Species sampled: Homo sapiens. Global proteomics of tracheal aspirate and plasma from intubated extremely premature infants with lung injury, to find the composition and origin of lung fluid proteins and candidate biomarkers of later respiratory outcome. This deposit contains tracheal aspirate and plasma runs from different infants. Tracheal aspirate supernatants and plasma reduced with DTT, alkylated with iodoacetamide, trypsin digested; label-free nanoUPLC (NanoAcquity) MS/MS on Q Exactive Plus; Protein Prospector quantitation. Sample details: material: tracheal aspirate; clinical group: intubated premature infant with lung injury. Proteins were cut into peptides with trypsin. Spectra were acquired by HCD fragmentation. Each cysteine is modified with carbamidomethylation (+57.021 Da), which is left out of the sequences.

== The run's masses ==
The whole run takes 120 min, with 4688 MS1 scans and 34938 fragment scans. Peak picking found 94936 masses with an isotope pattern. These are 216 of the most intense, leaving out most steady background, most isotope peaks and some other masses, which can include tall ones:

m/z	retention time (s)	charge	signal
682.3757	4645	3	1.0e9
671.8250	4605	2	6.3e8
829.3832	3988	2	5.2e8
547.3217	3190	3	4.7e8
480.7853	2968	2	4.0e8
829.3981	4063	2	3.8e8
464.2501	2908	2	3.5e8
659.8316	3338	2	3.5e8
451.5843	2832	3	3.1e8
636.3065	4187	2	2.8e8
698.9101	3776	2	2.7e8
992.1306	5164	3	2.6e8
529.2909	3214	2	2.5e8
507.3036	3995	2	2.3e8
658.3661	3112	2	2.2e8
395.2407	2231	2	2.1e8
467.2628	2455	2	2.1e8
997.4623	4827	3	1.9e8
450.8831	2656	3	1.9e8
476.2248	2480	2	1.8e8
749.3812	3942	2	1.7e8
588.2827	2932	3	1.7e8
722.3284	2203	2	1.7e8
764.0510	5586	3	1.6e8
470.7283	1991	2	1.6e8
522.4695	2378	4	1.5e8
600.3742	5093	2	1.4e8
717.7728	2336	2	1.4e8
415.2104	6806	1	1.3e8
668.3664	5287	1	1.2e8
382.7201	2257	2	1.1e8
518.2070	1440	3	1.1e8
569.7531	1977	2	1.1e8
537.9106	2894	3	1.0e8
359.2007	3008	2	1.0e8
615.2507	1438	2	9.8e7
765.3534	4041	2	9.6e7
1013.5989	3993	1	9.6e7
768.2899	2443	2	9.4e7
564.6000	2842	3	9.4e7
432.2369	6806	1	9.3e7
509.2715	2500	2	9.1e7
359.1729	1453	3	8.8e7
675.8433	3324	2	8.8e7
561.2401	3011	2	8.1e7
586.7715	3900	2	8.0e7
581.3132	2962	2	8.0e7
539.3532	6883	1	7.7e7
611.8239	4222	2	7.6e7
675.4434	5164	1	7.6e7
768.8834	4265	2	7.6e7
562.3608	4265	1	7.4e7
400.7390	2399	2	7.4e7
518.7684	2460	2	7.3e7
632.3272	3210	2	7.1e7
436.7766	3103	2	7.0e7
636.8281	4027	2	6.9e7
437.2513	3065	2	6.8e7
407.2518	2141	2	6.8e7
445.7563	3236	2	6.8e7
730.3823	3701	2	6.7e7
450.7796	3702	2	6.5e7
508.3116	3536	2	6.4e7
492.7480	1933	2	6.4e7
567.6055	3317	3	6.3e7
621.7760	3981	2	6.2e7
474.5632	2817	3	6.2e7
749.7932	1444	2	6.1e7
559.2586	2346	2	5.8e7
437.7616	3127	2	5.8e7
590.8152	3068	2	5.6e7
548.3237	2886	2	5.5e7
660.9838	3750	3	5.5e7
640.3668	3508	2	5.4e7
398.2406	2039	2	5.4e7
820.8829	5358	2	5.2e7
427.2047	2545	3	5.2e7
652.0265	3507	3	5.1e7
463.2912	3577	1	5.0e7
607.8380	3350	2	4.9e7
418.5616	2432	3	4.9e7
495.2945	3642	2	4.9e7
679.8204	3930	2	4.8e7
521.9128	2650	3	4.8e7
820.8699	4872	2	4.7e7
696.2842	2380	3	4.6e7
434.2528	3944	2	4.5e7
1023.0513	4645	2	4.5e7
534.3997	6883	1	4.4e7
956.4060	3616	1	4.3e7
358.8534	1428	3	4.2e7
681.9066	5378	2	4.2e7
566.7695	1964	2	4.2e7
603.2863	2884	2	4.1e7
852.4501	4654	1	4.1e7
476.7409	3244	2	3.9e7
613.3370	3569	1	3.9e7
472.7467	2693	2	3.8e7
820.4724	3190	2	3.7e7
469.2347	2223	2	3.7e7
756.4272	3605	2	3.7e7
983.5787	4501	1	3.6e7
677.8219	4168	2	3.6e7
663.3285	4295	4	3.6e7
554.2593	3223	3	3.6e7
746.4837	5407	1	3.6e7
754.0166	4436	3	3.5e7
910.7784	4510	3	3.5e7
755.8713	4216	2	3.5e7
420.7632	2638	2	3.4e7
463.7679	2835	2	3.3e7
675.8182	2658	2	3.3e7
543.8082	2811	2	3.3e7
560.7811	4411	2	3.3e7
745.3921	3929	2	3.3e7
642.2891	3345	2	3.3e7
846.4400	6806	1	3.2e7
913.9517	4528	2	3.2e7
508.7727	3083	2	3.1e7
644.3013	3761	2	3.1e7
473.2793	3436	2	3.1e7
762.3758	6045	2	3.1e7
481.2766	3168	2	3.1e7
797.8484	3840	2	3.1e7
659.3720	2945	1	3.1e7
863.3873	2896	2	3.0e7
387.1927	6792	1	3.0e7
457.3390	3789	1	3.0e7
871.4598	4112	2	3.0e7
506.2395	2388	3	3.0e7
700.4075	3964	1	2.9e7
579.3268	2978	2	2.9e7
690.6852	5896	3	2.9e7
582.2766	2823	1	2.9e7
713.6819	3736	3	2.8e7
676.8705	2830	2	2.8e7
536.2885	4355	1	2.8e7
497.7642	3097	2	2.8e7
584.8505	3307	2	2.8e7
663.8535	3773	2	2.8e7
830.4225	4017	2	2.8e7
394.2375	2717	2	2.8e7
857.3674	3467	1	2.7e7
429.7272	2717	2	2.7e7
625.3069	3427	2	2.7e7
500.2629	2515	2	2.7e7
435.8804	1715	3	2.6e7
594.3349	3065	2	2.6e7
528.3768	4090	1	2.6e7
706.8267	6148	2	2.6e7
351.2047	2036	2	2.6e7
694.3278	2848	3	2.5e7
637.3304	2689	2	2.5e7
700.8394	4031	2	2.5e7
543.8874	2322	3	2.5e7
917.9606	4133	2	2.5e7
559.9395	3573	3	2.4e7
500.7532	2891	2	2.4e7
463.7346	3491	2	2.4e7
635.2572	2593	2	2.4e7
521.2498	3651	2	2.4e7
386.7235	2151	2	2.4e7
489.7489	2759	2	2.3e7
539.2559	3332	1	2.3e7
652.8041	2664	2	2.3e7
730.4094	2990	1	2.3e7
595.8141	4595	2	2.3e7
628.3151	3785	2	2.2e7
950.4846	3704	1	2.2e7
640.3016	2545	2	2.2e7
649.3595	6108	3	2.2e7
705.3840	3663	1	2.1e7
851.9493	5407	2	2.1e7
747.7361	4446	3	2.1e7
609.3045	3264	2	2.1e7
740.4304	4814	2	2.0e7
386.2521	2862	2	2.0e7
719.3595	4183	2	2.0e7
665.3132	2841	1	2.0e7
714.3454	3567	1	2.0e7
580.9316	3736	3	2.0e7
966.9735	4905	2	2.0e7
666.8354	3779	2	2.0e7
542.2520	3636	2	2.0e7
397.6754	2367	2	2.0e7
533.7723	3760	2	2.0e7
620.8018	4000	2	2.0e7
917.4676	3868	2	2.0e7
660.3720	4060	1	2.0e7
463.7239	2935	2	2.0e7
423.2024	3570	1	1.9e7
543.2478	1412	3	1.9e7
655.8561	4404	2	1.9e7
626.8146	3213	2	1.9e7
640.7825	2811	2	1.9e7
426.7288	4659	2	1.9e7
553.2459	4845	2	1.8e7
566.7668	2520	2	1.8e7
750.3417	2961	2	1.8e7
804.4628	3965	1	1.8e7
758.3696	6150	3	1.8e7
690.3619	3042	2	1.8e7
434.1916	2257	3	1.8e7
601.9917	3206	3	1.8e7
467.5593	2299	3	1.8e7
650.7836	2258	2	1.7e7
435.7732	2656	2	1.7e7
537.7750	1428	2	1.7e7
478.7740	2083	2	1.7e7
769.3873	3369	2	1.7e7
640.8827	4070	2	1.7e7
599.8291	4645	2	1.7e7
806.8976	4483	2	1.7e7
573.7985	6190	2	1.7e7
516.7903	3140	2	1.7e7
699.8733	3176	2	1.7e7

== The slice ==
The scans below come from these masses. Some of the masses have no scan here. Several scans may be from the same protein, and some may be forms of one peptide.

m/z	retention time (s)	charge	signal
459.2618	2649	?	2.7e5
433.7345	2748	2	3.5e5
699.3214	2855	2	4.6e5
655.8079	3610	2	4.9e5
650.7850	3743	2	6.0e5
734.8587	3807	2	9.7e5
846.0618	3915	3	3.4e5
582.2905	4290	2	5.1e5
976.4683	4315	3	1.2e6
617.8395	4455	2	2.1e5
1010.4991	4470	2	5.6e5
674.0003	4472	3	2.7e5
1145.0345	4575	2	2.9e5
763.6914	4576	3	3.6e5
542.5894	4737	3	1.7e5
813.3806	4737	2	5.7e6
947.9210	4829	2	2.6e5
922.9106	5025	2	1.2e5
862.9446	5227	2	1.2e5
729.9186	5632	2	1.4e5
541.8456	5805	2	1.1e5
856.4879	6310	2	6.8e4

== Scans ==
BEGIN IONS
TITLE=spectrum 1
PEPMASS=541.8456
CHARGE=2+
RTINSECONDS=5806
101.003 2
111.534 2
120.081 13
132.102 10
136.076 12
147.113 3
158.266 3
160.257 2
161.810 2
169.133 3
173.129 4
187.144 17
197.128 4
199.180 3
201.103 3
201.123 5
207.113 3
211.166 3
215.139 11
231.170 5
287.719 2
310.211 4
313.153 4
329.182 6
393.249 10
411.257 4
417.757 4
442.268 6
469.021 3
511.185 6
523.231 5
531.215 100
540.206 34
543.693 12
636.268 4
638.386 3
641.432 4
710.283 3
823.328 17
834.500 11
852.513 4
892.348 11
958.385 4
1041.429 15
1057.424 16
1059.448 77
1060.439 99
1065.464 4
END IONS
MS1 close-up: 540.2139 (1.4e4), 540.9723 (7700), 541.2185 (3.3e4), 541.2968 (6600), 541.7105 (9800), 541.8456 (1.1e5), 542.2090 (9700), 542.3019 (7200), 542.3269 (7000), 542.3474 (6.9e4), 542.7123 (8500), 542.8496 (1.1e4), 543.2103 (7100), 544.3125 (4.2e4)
Ions assigned:
| m/z | ion |
|---|---|
| 132.10 | y1 |
| 231.17 | y2 |
| 215.14 | b2 |
| 329.18 | b3 |
| 442.27 | b4 |
| 638.39 | b6 |
| 852.51 | b8 |
| 197.13 | b2-H2O |
| 834.50 | b8-H2O |
| 187.14 | a2 |
Proposed peptide: TLNIPVLTVI (0.90)
Protein: Lysosome membrane protein 2 (SCARB2, Q14108)

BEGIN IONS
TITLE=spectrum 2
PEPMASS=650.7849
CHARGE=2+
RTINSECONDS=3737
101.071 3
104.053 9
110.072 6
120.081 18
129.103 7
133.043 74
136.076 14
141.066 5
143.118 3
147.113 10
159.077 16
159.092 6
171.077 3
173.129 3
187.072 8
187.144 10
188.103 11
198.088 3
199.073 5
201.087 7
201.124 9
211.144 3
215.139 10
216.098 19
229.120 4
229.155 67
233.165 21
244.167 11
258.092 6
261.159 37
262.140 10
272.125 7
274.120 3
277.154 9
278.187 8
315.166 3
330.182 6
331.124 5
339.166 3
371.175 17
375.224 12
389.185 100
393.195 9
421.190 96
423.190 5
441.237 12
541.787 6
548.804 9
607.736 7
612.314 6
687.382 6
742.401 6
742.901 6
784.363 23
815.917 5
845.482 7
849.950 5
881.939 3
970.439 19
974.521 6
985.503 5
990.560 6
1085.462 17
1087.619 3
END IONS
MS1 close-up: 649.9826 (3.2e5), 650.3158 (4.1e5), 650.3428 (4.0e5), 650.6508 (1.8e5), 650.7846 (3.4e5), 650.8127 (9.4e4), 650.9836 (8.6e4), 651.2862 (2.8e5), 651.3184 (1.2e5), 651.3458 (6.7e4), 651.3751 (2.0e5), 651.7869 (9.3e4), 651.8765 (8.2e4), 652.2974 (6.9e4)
Ions assigned:
| m/z | ion |
|---|---|
| 147.11 | y1 |
| 612.31 | y5 |
| 784.36 | y7 |
| 970.44 | y8 |
| 1085.46 | y9 |
| 216.10 | b2 |
| 331.12 | b3 |
| 129.10 | y1-H2O |
| 277.15 | y2-NH3 |
| 198.09 | b2-H2O |
| 199.07 | b2-NH3 |
| 188.10 | a2 |
| 120.08 | immonium F |
| 159.09 | immonium W |
Proposed peptide: NTDWGDNGFFK (0.99)
Protein: Cathepsin B (CTSB, P07858)

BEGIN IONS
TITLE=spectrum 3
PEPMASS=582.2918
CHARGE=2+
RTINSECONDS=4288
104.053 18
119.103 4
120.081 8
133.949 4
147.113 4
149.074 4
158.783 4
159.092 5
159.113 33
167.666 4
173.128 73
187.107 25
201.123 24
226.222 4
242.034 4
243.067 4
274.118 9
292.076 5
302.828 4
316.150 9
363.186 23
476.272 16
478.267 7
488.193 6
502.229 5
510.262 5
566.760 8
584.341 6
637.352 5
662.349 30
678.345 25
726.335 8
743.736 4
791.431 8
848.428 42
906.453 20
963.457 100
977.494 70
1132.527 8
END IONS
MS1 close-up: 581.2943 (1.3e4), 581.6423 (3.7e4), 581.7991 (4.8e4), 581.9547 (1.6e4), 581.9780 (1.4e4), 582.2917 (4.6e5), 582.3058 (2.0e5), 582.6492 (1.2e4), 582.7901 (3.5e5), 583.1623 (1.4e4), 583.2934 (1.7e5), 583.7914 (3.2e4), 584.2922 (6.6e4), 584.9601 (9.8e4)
Ions assigned:
| m/z | ion |
|---|---|
| 147.11 | y1 |
| 363.19 | y3 |
| 476.27 | y4 |
| 662.35 | y5 |
| 848.43 | y6 |
| 963.46 | y7 |
| 201.12 | b2 |
| 316.15 | b3 |
| 502.23 | b4 |
| 173.13 | a2 |
| 488.19 | int DWW |
| 159.09 | immonium W |
Proposed peptide: SLDWWITDK (0.99)
Protein: Lysosome membrane protein 2 (SCARB2, Q14108)

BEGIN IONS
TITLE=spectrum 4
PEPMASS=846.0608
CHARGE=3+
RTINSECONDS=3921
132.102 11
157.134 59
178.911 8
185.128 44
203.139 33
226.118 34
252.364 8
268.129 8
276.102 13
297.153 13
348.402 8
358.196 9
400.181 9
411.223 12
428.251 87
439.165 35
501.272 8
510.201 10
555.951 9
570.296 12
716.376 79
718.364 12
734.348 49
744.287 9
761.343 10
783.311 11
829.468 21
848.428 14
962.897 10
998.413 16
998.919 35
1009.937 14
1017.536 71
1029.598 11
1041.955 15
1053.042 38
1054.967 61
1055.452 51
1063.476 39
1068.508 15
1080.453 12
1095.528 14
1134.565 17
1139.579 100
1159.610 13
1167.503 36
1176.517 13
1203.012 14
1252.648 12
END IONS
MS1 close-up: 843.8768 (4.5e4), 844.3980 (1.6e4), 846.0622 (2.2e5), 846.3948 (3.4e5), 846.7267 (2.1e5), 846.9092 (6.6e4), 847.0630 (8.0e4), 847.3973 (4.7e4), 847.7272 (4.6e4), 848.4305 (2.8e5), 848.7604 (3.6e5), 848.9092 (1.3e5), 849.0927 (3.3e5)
Ions assigned:
| m/z | ion |
|---|---|
| 132.10 | y1 |
| 203.14 | y2 |
| 428.25 | y4 |
| 1095.53 | y9 |
| 1176.52 | y20++ |
| 185.13 | b2 |
| 998.41 | b17++ |
| 1054.97 | b18++ |
| 1167.50 | b20++ |
| 1203.01 | b21++ |
| 411.22 | y4-NH3 |
| 157.13 | a2 |
| 297.15 | int PQA |
| 998.92 | b17++ iso1 |
Proposed peptide: AIVDCGFEHPSEVQHECIPQAI (0.90)
Protein: Spliceosome RNA helicase DDX39B (DDX39B, Q13838) (or a close relative)

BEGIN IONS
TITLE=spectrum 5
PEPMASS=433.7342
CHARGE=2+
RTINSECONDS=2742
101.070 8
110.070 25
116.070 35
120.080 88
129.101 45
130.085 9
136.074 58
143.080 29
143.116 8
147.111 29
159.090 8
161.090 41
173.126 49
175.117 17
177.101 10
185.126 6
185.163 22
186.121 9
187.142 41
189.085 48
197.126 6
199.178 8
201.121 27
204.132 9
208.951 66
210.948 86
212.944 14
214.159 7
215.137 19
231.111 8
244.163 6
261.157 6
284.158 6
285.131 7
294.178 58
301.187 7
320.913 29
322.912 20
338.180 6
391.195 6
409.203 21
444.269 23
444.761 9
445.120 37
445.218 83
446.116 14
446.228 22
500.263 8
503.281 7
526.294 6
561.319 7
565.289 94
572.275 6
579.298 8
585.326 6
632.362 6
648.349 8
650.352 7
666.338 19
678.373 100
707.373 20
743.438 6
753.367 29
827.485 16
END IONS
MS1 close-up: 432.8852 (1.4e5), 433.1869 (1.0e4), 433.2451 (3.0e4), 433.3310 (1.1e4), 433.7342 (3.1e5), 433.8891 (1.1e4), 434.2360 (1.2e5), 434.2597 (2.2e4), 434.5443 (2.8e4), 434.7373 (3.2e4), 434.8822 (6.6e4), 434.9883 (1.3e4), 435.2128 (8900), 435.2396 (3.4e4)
Ions assigned:
| m/z | ion |
|---|---|
| 147.11 | y1 |
| 294.18 | y2 |
| 409.20 | y3 |
| 565.29 | y5 |
| 678.37 | y6 |
| 189.09 | b2 |
| 129.10 | y1-H2O |
| 130.09 | y1-NH3 |
| 391.20 | y3-H2O |
| 284.16 | b3-H2O |
| 161.09 | a2 |
| 120.08 | immonium F |
Proposed peptide: STIGVDFK (0.99)
Protein: Ras-related protein Rab-1A (RAB1A, P62820) (or a close relative)

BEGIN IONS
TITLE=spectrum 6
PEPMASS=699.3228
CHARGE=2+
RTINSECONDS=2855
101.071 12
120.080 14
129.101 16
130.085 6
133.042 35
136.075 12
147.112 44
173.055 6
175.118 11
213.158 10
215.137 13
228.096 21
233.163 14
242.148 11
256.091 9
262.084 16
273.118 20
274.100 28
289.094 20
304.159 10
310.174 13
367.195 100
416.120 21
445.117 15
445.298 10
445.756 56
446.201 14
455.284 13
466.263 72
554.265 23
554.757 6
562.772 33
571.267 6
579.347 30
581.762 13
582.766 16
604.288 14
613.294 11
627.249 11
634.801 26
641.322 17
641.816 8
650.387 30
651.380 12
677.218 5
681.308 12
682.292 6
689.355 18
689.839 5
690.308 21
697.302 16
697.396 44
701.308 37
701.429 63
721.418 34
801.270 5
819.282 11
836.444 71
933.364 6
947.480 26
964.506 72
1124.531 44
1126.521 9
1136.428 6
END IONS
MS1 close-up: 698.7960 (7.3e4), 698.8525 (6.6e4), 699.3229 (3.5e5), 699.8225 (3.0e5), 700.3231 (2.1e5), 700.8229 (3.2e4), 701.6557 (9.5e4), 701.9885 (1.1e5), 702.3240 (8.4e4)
Ions assigned:
| m/z | ion |
|---|---|
| 147.11 | y1 |
| 310.17 | y2 |
| 367.20 | y3 |
| 466.26 | y4 |
| 579.35 | y5 |
| 650.39 | y6 |
| 721.42 | y7 |
| 836.44 | y8 |
| 964.51 | y9 |
| 1124.53 | y10 |
| 562.77 | y10++ |
| 613.29 | y11++ |
| 641.82 | y12++ |
| 173.06 | b2 |
| 274.10 | b3 |
| 677.22 | b6 |
| 819.28 | b8 |
| 129.10 | y1-H2O |
| 130.09 | y1-NH3 |
| 947.48 | y9-NH3 |
| 554.27 | y10-NH3++ |
| 604.29 | y11-H2O++ |
| 256.09 | b3-H2O |
| 416.12 | b4-H2O |
| 801.27 | b8-H2O |
| 690.31 | p-H2O++ |
| 213.16 | int IV |
| 262.08 | int TC |
| 289.09 | int CQ |
| 101.07 | immonium Q |
| 133.04 | immonium C(cam) |
| 136.08 | immonium Y |
Proposed peptide: DGTCQDAAIVGYK (0.99)
Protein: Profilin-1 (PFN1, P07737)

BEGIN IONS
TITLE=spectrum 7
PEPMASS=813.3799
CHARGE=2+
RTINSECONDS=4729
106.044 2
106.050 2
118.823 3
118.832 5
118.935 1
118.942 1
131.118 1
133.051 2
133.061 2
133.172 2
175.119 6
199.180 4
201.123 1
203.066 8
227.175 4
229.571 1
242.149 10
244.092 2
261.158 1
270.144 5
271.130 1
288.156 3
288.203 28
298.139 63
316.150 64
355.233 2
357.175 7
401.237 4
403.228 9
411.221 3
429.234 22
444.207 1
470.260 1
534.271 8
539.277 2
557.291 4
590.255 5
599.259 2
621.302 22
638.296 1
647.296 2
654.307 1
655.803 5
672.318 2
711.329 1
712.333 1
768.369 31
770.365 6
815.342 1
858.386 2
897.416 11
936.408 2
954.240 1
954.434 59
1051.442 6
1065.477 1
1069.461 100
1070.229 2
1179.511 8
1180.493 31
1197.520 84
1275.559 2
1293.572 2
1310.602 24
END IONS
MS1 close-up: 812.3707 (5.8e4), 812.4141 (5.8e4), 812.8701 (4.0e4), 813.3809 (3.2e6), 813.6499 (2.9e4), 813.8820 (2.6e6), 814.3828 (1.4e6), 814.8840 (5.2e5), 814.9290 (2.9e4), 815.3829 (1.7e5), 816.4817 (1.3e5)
Ions assigned:
| m/z | ion |
|---|---|
| 175.12 | y1 |
| 288.20 | y2 |
| 403.23 | y3 |
| 534.27 | y4 |
| 621.30 | y5 |
| 768.37 | y6 |
| 897.42 | y7 |
| 954.43 | y8 |
| 1069.46 | y9 |
| 1197.52 | y10 |
| 599.26 | y10++ |
| 1310.60 | y11 |
| 655.80 | y11++ |
| 203.07 | b2 |
| 316.15 | b3 |
| 429.23 | b4 |
| 557.29 | b5 |
| 672.32 | b6 |
| 858.39 | b8 |
| 1051.44 | y9-H2O |
| 1179.51 | y10-H2O |
| 1180.49 | y10-NH3 |
| 590.26 | y10-H2O++ |
| 1293.57 | y11-NH3 |
| 647.30 | y11-NH3++ |
| 298.14 | b3-H2O |
| 411.22 | b4-H2O |
| 539.28 | b5-H2O |
| 654.31 | b6-H2O |
| 711.33 | b7-H2O |
| 288.16 | a3 |
| 401.24 | a4 |
| 199.18 | int LL-CO |
| 201.12 | int SL |
| 227.18 | int LL |
| 242.15 | int LQ |
| 244.09 | int QD |
| 355.23 | int LLQ |
| 357.18 | int LQD |
| 470.26 | int LLQD |
Proposed peptide: DSLLQDGEFSMDLR (0.99)
Protein: Profilin-1 (PFN1, P07737)

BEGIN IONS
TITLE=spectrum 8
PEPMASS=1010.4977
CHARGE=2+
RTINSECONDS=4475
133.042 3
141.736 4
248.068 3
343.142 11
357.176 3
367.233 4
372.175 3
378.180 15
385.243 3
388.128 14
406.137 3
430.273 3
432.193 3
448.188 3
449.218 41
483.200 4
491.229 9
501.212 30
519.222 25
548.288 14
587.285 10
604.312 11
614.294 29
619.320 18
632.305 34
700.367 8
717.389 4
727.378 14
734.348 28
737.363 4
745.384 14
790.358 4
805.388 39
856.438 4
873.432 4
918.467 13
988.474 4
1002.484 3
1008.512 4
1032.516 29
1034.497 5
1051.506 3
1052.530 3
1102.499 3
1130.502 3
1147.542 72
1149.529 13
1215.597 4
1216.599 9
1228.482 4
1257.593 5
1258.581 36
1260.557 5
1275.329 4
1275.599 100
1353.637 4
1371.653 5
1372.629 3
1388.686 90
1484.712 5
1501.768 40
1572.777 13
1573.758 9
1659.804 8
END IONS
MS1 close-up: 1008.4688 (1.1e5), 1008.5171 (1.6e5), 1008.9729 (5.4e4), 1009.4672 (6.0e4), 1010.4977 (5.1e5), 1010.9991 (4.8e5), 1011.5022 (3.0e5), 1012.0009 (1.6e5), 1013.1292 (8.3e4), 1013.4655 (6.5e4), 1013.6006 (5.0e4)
Ions assigned:
| m/z | ion |
|---|---|
| 378.18 | y3 |
| 449.22 | y4 |
| 548.29 | y5 |
| 619.32 | y6 |
| 734.35 | y7 |
| 805.39 | y8 |
| 918.47 | y9 |
| 1032.52 | y10 |
| 1147.54 | y11 |
| 1275.60 | y12 |
| 1388.69 | y13 |
| 1501.77 | y14 |
| 1572.78 | y15 |
| 1659.80 | y16 |
| 448.19 | b4 |
| 519.22 | b5 |
| 632.31 | b6 |
| 745.38 | b7 |
| 988.47 | b9 |
| 1102.50 | b10 |
| 1215.60 | b11 |
| 432.19 | y4-NH3 |
| 1130.50 | y11-NH3 |
| 1257.59 | y12-H2O |
| 1258.58 | y12-NH3 |
| 1371.65 | y13-NH3 |
| 1484.71 | y14-NH3 |
| 343.14 | b3-H2O |
| 501.21 | b5-H2O |
| 614.29 | b6-H2O |
| 727.38 | b7-H2O |
| 856.44 | b8-NH3 |
| 491.23 | a5 |
| 604.31 | a6 |
| 248.07 | int SC |
| 357.18 | int LQD |
| 385.24 | int SALL |
| 406.14 | int SCSA |
| 133.04 | immonium C(cam) |
Proposed peptide: LSCSALLQDNIADAVACAK (0.99)
Protein: Lysozyme C (LYZ, P61626)

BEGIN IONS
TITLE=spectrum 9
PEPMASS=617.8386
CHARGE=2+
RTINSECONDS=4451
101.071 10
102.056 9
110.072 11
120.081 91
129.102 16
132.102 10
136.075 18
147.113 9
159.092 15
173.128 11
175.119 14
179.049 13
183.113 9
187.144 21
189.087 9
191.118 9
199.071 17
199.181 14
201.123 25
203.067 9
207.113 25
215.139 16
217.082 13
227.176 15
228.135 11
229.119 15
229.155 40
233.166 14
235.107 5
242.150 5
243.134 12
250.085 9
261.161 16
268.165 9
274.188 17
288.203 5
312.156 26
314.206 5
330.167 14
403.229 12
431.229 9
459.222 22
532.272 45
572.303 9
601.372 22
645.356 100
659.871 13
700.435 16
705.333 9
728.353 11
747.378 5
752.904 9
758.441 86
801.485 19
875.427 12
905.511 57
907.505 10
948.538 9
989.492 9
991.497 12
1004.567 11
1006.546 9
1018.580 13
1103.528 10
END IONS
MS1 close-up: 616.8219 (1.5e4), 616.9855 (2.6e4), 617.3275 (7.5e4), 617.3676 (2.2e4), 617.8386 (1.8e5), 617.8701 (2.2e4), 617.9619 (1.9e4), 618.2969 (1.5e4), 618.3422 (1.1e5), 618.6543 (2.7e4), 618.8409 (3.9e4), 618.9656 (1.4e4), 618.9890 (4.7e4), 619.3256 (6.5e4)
Ions assigned:
| m/z | ion |
|---|---|
| 175.12 | y1 |
| 274.19 | y2 |
| 403.23 | y3 |
| 532.27 | y4 |
| 645.36 | y5 |
| 758.44 | y6 |
| 905.51 | y7 |
| 217.08 | b2 |
| 330.17 | b3 |
| 199.07 | b2-H2O |
| 312.16 | b3-H2O |
| 459.22 | b4-H2O |
| 572.30 | b5-H2O |
| 102.06 | a1 |
| 189.09 | a2 |
| 173.13 | int SL-CO |
| 183.11 | int SL-H2O |
| 199.18 | int LL-CO |
| 201.12 | int SL |
| 215.14 | int LE-CO |
| 227.18 | int LL |
| 229.12 | int EV |
| 233.17 | int LF-CO |
| 243.13 | int LE |
| 261.16 | int LF |
| 120.08 | immonium F |
Proposed peptide: ESLFLLEEVR (0.99)
Protein: Unconventional myosin-If (MYO1F, O00160)

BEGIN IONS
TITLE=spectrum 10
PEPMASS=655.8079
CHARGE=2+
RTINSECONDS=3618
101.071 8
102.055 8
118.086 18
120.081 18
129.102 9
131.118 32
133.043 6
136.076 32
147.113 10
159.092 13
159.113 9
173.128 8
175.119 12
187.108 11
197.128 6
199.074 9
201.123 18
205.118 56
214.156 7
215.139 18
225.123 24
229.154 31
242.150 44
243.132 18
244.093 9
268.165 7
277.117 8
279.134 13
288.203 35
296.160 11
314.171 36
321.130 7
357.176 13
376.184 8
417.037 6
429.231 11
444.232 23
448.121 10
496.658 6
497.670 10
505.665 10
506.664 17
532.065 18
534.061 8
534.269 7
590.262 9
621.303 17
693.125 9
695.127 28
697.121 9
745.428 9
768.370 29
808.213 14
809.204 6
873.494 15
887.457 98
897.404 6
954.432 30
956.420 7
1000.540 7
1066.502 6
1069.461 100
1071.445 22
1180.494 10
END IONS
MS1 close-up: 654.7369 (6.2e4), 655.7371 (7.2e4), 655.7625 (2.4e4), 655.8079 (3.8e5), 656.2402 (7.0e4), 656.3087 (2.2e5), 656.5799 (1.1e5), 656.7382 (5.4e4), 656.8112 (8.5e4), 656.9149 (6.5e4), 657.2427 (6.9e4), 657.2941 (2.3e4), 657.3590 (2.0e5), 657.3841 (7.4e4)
Against scan 7, this peptide measures about 315.14 Da lighter. Recurring here: scan 7's y1, y2, y4, y5, y6, y7, y8 and y9. Moved by the same mass: scan 7's b5 to 242.15 (b2 here), b6 to 357.18 (b3 here).
Ions assigned:
| m/z | ion |
|---|---|
| 175.12 | y1 |
| 288.20 | y2 |
| 534.27 | y4 |
| 621.30 | y5 |
| 768.37 | y6 |
| 897.40 | y7 |
| 954.43 | y8 |
| 1069.46 | y9 |
| 242.15 | b2 |
| 357.18 | b3 |
| 1180.49 | y10-NH3 |
| 590.26 | y10-H2O++ |
| 225.12 | b2-NH3 |
| 214.16 | a2 |
| 101.07 | immonium Q |
| 102.06 | immonium E |
| 120.08 | immonium F |
Proposed peptide: LQDGEFSMDLR (0.99)
Protein: Profilin-1 (PFN1, P07737)

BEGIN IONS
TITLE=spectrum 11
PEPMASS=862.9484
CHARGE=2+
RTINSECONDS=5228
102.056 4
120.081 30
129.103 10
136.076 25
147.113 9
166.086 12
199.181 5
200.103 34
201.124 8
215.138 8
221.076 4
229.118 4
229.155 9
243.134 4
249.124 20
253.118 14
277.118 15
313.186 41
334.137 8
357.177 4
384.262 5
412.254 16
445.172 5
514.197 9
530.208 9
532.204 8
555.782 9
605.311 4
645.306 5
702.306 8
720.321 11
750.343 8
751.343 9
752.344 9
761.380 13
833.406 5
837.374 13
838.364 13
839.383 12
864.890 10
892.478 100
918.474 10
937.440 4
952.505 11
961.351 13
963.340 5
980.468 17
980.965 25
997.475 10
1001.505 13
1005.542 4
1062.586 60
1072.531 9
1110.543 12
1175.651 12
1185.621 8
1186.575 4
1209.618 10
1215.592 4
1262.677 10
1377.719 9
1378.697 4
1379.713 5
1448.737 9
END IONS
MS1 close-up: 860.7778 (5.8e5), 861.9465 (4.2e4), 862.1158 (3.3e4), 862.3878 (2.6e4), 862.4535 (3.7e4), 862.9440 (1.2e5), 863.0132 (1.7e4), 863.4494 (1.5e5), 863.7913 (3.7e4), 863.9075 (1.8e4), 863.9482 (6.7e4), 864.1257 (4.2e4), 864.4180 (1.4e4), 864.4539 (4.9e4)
Ions assigned:
| m/z | ion |
|---|---|
| 147.11 | y1 |
| 892.48 | y8 |
| 1005.54 | y9 |
| 1062.59 | y10 |
| 1175.65 | y11 |
| 1262.68 | y12 |
| 1377.72 | y13 |
| 1448.74 | y14 |
| 277.12 | b2 |
| 720.32 | b7 |
| 833.41 | b8 |
| 129.10 | y1-H2O |
| 201.12 | y2-NH3 |
| 445.17 | b4-H2O |
| 532.20 | b5-H2O |
| 702.31 | b7-H2O |
| 102.06 | a1 |
| 249.12 | a2 |
| 334.14 | int FAD |
| 120.08 | immonium F |
Proposed peptide: EFADSLGIPFLETSAK (0.90)
Protein: Ras-related protein Rab-1A (RAB1A, P62820) (or a close relative)

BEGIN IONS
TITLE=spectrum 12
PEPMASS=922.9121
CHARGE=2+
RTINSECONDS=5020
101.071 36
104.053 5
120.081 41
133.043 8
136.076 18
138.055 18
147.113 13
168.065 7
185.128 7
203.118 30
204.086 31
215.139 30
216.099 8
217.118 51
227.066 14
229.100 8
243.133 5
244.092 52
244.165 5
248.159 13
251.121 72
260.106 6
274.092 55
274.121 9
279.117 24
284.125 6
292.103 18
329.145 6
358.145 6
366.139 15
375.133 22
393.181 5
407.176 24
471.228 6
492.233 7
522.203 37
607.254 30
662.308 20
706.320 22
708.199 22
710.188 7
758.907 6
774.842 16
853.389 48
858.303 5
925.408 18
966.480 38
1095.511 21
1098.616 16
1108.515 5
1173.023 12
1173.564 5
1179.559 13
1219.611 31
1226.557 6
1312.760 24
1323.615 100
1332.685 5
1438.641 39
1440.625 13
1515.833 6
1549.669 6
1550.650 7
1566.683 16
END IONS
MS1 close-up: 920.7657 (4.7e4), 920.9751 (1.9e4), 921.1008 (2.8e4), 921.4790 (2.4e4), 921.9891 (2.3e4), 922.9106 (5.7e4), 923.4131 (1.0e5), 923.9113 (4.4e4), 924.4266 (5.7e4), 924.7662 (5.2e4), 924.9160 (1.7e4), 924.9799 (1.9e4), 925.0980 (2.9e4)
Ions assigned:
| m/z | ion |
|---|---|
| 147.11 | y1 |
| 248.16 | y2 |
| 492.23 | y4 |
| 607.25 | y5 |
| 706.32 | y6 |
| 853.39 | y7 |
| 966.48 | y8 |
| 1095.51 | y9 |
| 1226.56 | y10 |
| 1323.62 | y11 |
| 662.31 | y11++ |
| 1438.64 | y12 |
| 1566.68 | y13 |
| 279.12 | b2 |
| 407.18 | b3 |
| 522.20 | b4 |
| 1549.67 | y13-NH3 |
| 774.84 | y13-H2O++ |
| 251.12 | a2 |
| 215.14 | int EI-CO |
| 216.10 | int QD-CO |
| 229.10 | int PM |
| 243.13 | int EI |
| 244.09 | int QD |
| 260.11 | int MQ |
| 358.15 | int PME |
| 375.13 | int MQD |
| 471.23 | int PMEI |
| 101.07 | immonium Q |
| 104.05 | immonium M |
| 120.08 | immonium F |
Proposed peptide: FMQDPMEIFVDDETK (0.99)
Protein: Spliceosome RNA helicase DDX39B (DDX39B, Q13838)

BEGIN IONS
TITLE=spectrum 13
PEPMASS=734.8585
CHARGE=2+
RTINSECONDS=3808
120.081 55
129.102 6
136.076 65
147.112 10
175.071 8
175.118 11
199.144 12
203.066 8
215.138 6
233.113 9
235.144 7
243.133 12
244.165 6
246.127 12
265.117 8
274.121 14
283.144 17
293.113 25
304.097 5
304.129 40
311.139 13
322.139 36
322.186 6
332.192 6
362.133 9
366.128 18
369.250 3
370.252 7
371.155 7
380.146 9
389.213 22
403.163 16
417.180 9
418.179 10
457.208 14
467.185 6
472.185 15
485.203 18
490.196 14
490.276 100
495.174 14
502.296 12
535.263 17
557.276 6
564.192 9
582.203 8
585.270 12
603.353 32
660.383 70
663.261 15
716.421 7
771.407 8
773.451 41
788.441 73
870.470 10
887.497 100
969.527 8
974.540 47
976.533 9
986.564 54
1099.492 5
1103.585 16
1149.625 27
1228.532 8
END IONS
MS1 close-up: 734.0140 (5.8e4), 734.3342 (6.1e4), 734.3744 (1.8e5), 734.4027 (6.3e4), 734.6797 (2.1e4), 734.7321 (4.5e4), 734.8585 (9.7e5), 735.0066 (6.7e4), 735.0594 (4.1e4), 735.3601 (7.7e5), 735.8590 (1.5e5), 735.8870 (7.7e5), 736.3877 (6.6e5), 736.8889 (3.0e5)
Ions assigned:
| m/z | ion |
|---|---|
| 175.12 | y1 |
| 322.19 | y2 |
| 490.28 | y4 |
| 603.35 | y5 |
| 660.38 | y6 |
| 788.44 | y7 |
| 974.54 | y9 |
| 1103.59 | y10 |
| 203.07 | b2 |
| 366.13 | b3 |
| 495.17 | b4 |
| 582.20 | b5 |
| 771.41 | y7-NH3 |
| 564.19 | b5-H2O |
| 663.26 | b6-H2O |
| 175.07 | a2 |
| 265.12 | int YE-CO |
| 293.11 | int YE |
| 362.13 | int YES-H2O |
| 380.15 | int YES |
| 120.08 | immonium F |
| 136.08 | immonium Y |
Proposed peptide: SDYESVQGLPAFR (0.99)
Protein: Lysosome membrane protein 2 (SCARB2, Q14108)

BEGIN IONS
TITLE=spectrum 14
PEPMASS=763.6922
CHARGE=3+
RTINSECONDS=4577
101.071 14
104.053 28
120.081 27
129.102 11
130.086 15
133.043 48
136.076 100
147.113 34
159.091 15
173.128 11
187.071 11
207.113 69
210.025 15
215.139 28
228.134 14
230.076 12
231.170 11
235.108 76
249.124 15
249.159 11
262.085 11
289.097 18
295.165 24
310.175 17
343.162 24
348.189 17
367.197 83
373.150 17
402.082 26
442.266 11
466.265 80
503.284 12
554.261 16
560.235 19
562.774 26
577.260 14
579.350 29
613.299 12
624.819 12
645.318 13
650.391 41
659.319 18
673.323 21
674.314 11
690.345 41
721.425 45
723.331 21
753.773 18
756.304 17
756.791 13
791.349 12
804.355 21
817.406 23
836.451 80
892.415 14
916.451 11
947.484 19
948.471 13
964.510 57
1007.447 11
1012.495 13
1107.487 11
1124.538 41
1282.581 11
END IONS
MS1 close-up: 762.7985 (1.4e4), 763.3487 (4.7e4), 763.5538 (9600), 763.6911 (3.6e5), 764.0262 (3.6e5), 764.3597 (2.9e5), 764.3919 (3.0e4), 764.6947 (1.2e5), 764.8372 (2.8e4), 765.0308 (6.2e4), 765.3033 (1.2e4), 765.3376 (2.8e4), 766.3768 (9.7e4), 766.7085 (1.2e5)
Against scan 6, this peptide measures about 891.42 Da heavier. Shared peaks include that scan's y5, y6, y7, y8, y9, y10, y10++ and y11++.
Ions assigned:
| m/z | ion |
|---|---|
| 147.11 | y1 |
| 310.18 | y2 |
| 367.20 | y3 |
| 466.27 | y4 |
| 579.35 | y5 |
| 650.39 | y6 |
| 721.43 | y7 |
| 836.45 | y8 |
| 964.51 | y9 |
| 1124.54 | y10 |
| 562.77 | y10++ |
| 613.30 | y11++ |
| 235.11 | b2 |
| 348.19 | b3 |
| 577.26 | b5 |
| 690.35 | b6 |
| 892.42 | b8 |
| 1007.45 | b9 |
| 129.10 | y1-H2O |
| 130.09 | y1-NH3 |
| 947.48 | y9-NH3 |
| 554.26 | y10-NH3++ |
| 791.35 | y15-H2O++ |
| 560.24 | b5-NH3 |
| 673.32 | b6-NH3 |
| 804.36 | b7-NH3 |
| 207.11 | a2 |
| 187.07 | int AD |
| 228.13 | int NL |
| 230.08 | int DN |
| 262.09 | int TC |
| 289.10 | int CQ |
| 343.16 | int IDN |
| 101.07 | immonium Q |
| 104.05 | immonium M |
| 133.04 | immonium C(cam) |
| 136.08 | immonium Y |
Proposed peptide: AYIDNLMADGTCQDAAIVGYK (0.99)
Protein: Profilin-1 (PFN1, P07737)

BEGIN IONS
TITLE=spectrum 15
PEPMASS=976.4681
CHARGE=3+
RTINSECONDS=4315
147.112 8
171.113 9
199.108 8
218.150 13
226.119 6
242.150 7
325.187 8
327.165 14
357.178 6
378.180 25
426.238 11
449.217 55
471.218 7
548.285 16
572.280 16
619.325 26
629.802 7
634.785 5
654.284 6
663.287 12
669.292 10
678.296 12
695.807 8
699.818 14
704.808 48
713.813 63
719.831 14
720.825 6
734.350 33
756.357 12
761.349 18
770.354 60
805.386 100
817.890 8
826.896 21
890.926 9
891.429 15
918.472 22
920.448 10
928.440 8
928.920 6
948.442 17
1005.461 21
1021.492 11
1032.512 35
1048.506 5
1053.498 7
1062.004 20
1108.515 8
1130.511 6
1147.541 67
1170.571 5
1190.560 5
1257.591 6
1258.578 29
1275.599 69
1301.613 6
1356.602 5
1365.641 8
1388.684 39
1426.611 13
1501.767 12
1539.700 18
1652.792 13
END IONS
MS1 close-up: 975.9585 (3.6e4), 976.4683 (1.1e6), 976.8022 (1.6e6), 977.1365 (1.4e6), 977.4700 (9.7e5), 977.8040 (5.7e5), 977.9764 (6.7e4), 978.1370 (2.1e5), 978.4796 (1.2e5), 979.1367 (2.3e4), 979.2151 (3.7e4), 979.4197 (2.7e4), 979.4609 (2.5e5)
Relative to scan 8, the neutral mass is about 907.40 Da heavier. Shared peaks include that scan's y7, y8, y9, y10, y11, y12, y13 and y14. Moved by the same mass: that scan's b5 to 1426.61 (b14 here), b6 to 1539.70 (b15 here), b7 to 1652.79 (b16 here).
Ions assigned:
| m/z | ion |
|---|---|
| 147.11 | y1 |
| 218.15 | y2 |
| 378.18 | y3 |
| 449.22 | y4 |
| 548.29 | y5 |
| 619.33 | y6 |
| 734.35 | y7 |
| 805.39 | y8 |
| 918.47 | y9 |
| 1032.51 | y10 |
| 1147.54 | y11 |
| 1275.60 | y12 |
| 1388.68 | y13 |
| 1501.77 | y14 |
| 891.43 | y25+++ |
| 199.11 | b2 |
| 327.17 | b4 |
| 426.24 | b5 |
| 1021.49 | b10 |
| 1108.52 | b11 |
| 634.79 | b12++ |
| 678.30 | b13++ |
| 1426.61 | b14 |
| 713.81 | b14++ |
| 1539.70 | b15 |
| 770.35 | b15++ |
| 1652.79 | b16 |
| 826.90 | b16++ |
| 890.93 | b17++ |
| 948.44 | b18++ |
| 1005.46 | b19++ |
| 1062.00 | b20++ |
| 1190.56 | b23++ |
| 1130.51 | y11-NH3 |
| 1257.59 | y12-H2O |
| 1258.58 | y12-NH3 |
| 669.29 | b13-H2O++ |
| 704.81 | b14-H2O++ |
| 761.35 | b15-H2O++ |
| 817.89 | b16-H2O++ |
| 1053.50 | b20-NH3++ |
| 171.11 | a2 |
| 226.12 | int PGA |
| 242.15 | int LQ |
| 325.19 | int PGAV |
| 357.18 | int LQD |
| 471.22 | int LQDN |
Proposed peptide: TPGAVNACHLSCSALLQDNIADAVACAK (0.99)
Protein: Lysozyme C (LYZ, P61626)

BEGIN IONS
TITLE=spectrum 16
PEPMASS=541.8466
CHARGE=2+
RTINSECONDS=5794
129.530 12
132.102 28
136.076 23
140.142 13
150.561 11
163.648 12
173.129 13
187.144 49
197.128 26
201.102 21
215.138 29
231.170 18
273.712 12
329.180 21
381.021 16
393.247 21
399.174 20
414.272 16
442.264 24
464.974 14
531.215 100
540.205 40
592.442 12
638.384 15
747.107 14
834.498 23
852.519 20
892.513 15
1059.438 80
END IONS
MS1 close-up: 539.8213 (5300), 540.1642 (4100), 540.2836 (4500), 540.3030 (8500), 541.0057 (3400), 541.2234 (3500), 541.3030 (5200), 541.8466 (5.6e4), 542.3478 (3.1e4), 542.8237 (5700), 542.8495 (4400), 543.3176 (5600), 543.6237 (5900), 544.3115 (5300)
Same precursor as scan 1 and at about the same time. Shared peaks include that scan's b2, b3, b4, b6, b8, y1 and y2.
Ions assigned:
| m/z | ion |
|---|---|
| 132.10 | y1 |
| 231.17 | y2 |
| 215.14 | b2 |
| 329.18 | b3 |
| 442.26 | b4 |
| 638.38 | b6 |
| 852.52 | b8 |
| 197.13 | b2-H2O |
| 834.50 | b8-H2O |
| 187.14 | a2 |
| 414.27 | a4 |
Proposed peptide: TLNIPVLTVI (0.99)
Protein: Lysosome membrane protein 2 (SCARB2, Q14108)

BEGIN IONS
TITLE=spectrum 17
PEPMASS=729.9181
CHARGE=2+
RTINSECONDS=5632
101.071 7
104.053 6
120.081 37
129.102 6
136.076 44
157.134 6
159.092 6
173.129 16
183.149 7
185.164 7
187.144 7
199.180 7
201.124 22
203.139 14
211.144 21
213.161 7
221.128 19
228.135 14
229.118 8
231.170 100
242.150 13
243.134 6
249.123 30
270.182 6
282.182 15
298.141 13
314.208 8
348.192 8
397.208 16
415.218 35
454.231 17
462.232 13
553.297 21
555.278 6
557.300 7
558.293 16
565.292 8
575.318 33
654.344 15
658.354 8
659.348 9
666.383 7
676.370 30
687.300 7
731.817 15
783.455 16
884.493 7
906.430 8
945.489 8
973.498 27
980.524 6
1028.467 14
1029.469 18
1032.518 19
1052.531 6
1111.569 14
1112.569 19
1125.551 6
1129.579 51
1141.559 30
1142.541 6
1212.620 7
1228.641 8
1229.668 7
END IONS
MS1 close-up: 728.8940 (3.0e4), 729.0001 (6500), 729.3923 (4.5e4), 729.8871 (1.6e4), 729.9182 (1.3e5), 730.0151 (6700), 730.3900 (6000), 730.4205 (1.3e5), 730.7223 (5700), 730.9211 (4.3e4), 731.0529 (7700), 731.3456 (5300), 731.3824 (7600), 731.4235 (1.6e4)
Ions assigned:
| m/z | ion |
|---|---|
| 231.17 | y2 |
| 783.46 | y8 |
| 884.49 | y9 |
| 249.12 | b2 |
| 348.19 | b3 |
| 462.23 | b4 |
| 575.32 | b5 |
| 676.37 | b6 |
| 973.50 | b9 |
| 1129.58 | b11 |
| 1228.64 | b12 |
| 213.16 | y2-H2O |
| 557.30 | b5-H2O |
| 558.29 | b5-NH3 |
| 658.35 | b6-H2O |
| 659.35 | b6-NH3 |
| 1111.57 | b11-H2O |
| 1112.57 | b11-NH3 |
| 221.13 | a2 |
| 201.12 | int EV-CO |
| 228.14 | int NI |
| 229.12 | int EV |
| 270.18 | int GVL |
| 298.14 | int PAE |
| 397.21 | int PAEV |
| 454.23 | int PAEVG |
| 553.30 | int PAEVGV |
| 120.08 | immonium F |
Proposed peptide: TFVNITPAEVGVLV (0.99)
Protein: Profilin-1 (PFN1, P07737)

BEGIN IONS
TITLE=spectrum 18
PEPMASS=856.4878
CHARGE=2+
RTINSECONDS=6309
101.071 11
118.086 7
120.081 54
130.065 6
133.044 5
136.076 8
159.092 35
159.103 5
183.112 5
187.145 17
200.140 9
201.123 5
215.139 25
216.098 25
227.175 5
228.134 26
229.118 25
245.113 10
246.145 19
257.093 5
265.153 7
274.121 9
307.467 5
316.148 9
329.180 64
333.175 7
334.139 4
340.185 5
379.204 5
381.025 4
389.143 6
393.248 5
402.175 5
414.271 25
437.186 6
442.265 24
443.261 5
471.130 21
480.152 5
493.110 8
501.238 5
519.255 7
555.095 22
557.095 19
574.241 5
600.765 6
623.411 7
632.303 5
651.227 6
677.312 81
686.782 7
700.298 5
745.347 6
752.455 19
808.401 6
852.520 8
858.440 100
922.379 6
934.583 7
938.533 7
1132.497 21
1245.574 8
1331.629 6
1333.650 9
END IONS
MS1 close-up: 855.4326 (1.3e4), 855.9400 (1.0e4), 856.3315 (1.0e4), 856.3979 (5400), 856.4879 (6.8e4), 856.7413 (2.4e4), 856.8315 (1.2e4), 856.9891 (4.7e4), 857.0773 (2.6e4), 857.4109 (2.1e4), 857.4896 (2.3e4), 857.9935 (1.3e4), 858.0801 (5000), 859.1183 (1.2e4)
Relative to scan 16, this peptide measures about 629.28 Da heavier. Shared peaks include scan 16's b2, b3, b4 and b8.
Ions assigned:
| m/z | ion |
|---|---|
| 118.09 | y1 |
| 246.15 | y2 |
| 333.18 | y3 |
| 519.26 | y4 |
| 215.14 | b2 |
| 329.18 | b3 |
| 442.27 | b4 |
| 852.52 | b8 |
| 228.13 | y2-H2O |
| 229.12 | y2-NH3 |
| 316.15 | y3-NH3 |
| 187.15 | a2 |
| 414.27 | a4 |
| 402.18 | int WSQ |
| 623.41 | int PVLTVI |
| 101.07 | immonium Q |
| 159.09 | immonium W |
Proposed peptide: TLNIPVLTVIEWSQV (0.99)
Protein: Lysosome membrane protein 2 (SCARB2, Q14108)

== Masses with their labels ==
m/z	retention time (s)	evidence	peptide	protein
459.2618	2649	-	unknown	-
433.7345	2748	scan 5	STIGVDFK	RAB1A (or a close relative)
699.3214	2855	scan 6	DGTCQDAAIVGYK	PFN1
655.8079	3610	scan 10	LQDGEFSMDLR	PFN1
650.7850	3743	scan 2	NTDWGDNGFFK	CTSB
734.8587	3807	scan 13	SDYESVQGLPAFR	SCARB2
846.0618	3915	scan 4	AIVDCGFEHPSEVQHECIPQAI	DDX39B (or a close relative)
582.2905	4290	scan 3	SLDWWITDK	SCARB2
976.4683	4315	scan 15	TPGAVNACHLSCSALLQDNIADAVACAK	LYZ
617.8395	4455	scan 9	ESLFLLEEVR	MYO1F
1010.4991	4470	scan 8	LSCSALLQDNIADAVACAK	LYZ
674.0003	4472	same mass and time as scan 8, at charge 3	LSCSALLQDNIADAVACAK	LYZ
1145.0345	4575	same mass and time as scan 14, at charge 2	AYIDNLMADGTCQDAAIVGYK	PFN1
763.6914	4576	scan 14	AYIDNLMADGTCQDAAIVGYK	PFN1
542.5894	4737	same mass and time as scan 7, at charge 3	DSLLQDGEFSMDLR	PFN1
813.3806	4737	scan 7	DSLLQDGEFSMDLR	PFN1
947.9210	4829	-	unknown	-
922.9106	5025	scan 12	FMQDPMEIFVDDETK	DDX39B
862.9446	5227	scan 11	EFADSLGIPFLETSAK	RAB1A (or a close relative)
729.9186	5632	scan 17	TFVNITPAEVGVLV	PFN1
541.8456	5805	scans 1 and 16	TLNIPVLTVI	SCARB2
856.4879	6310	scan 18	TLNIPVLTVIEWSQV	SCARB2

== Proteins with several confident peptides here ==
- Scans 1, 3, 13, 16 and 18: 4 peptides of Lysosome membrane protein 2 (SCARB2, Q14108). These scans cover residues 135-149, 236-244 and 282-294 of its 478 residues.
- Scans 4 and 12: 2 peptides of Spliceosome RNA helicase DDX39B (DDX39B, Q13838). These scans cover residues 59-80 and 242-256 of its 428 residues. 1 of the peptides could also come from a close relative.
- Scans 5 and 11: 2 peptides of Ras-related protein Rab-1A (RAB1A, P62820). These scans cover residues 42-49 and 141-156 of its 205 residues. Each could also come from a close relative.
- Scans 6, 7, 10, 14 and 17: 5 peptides of Profilin-1 (PFN1, P07737). These scans cover residues 6-26, 39-52 and 76-89 of its 140 residues.
- Scans 8 and 15: 2 peptides of Lysozyme C (LYZ, P61626). These scans cover residues 88-115 of its 148 residues.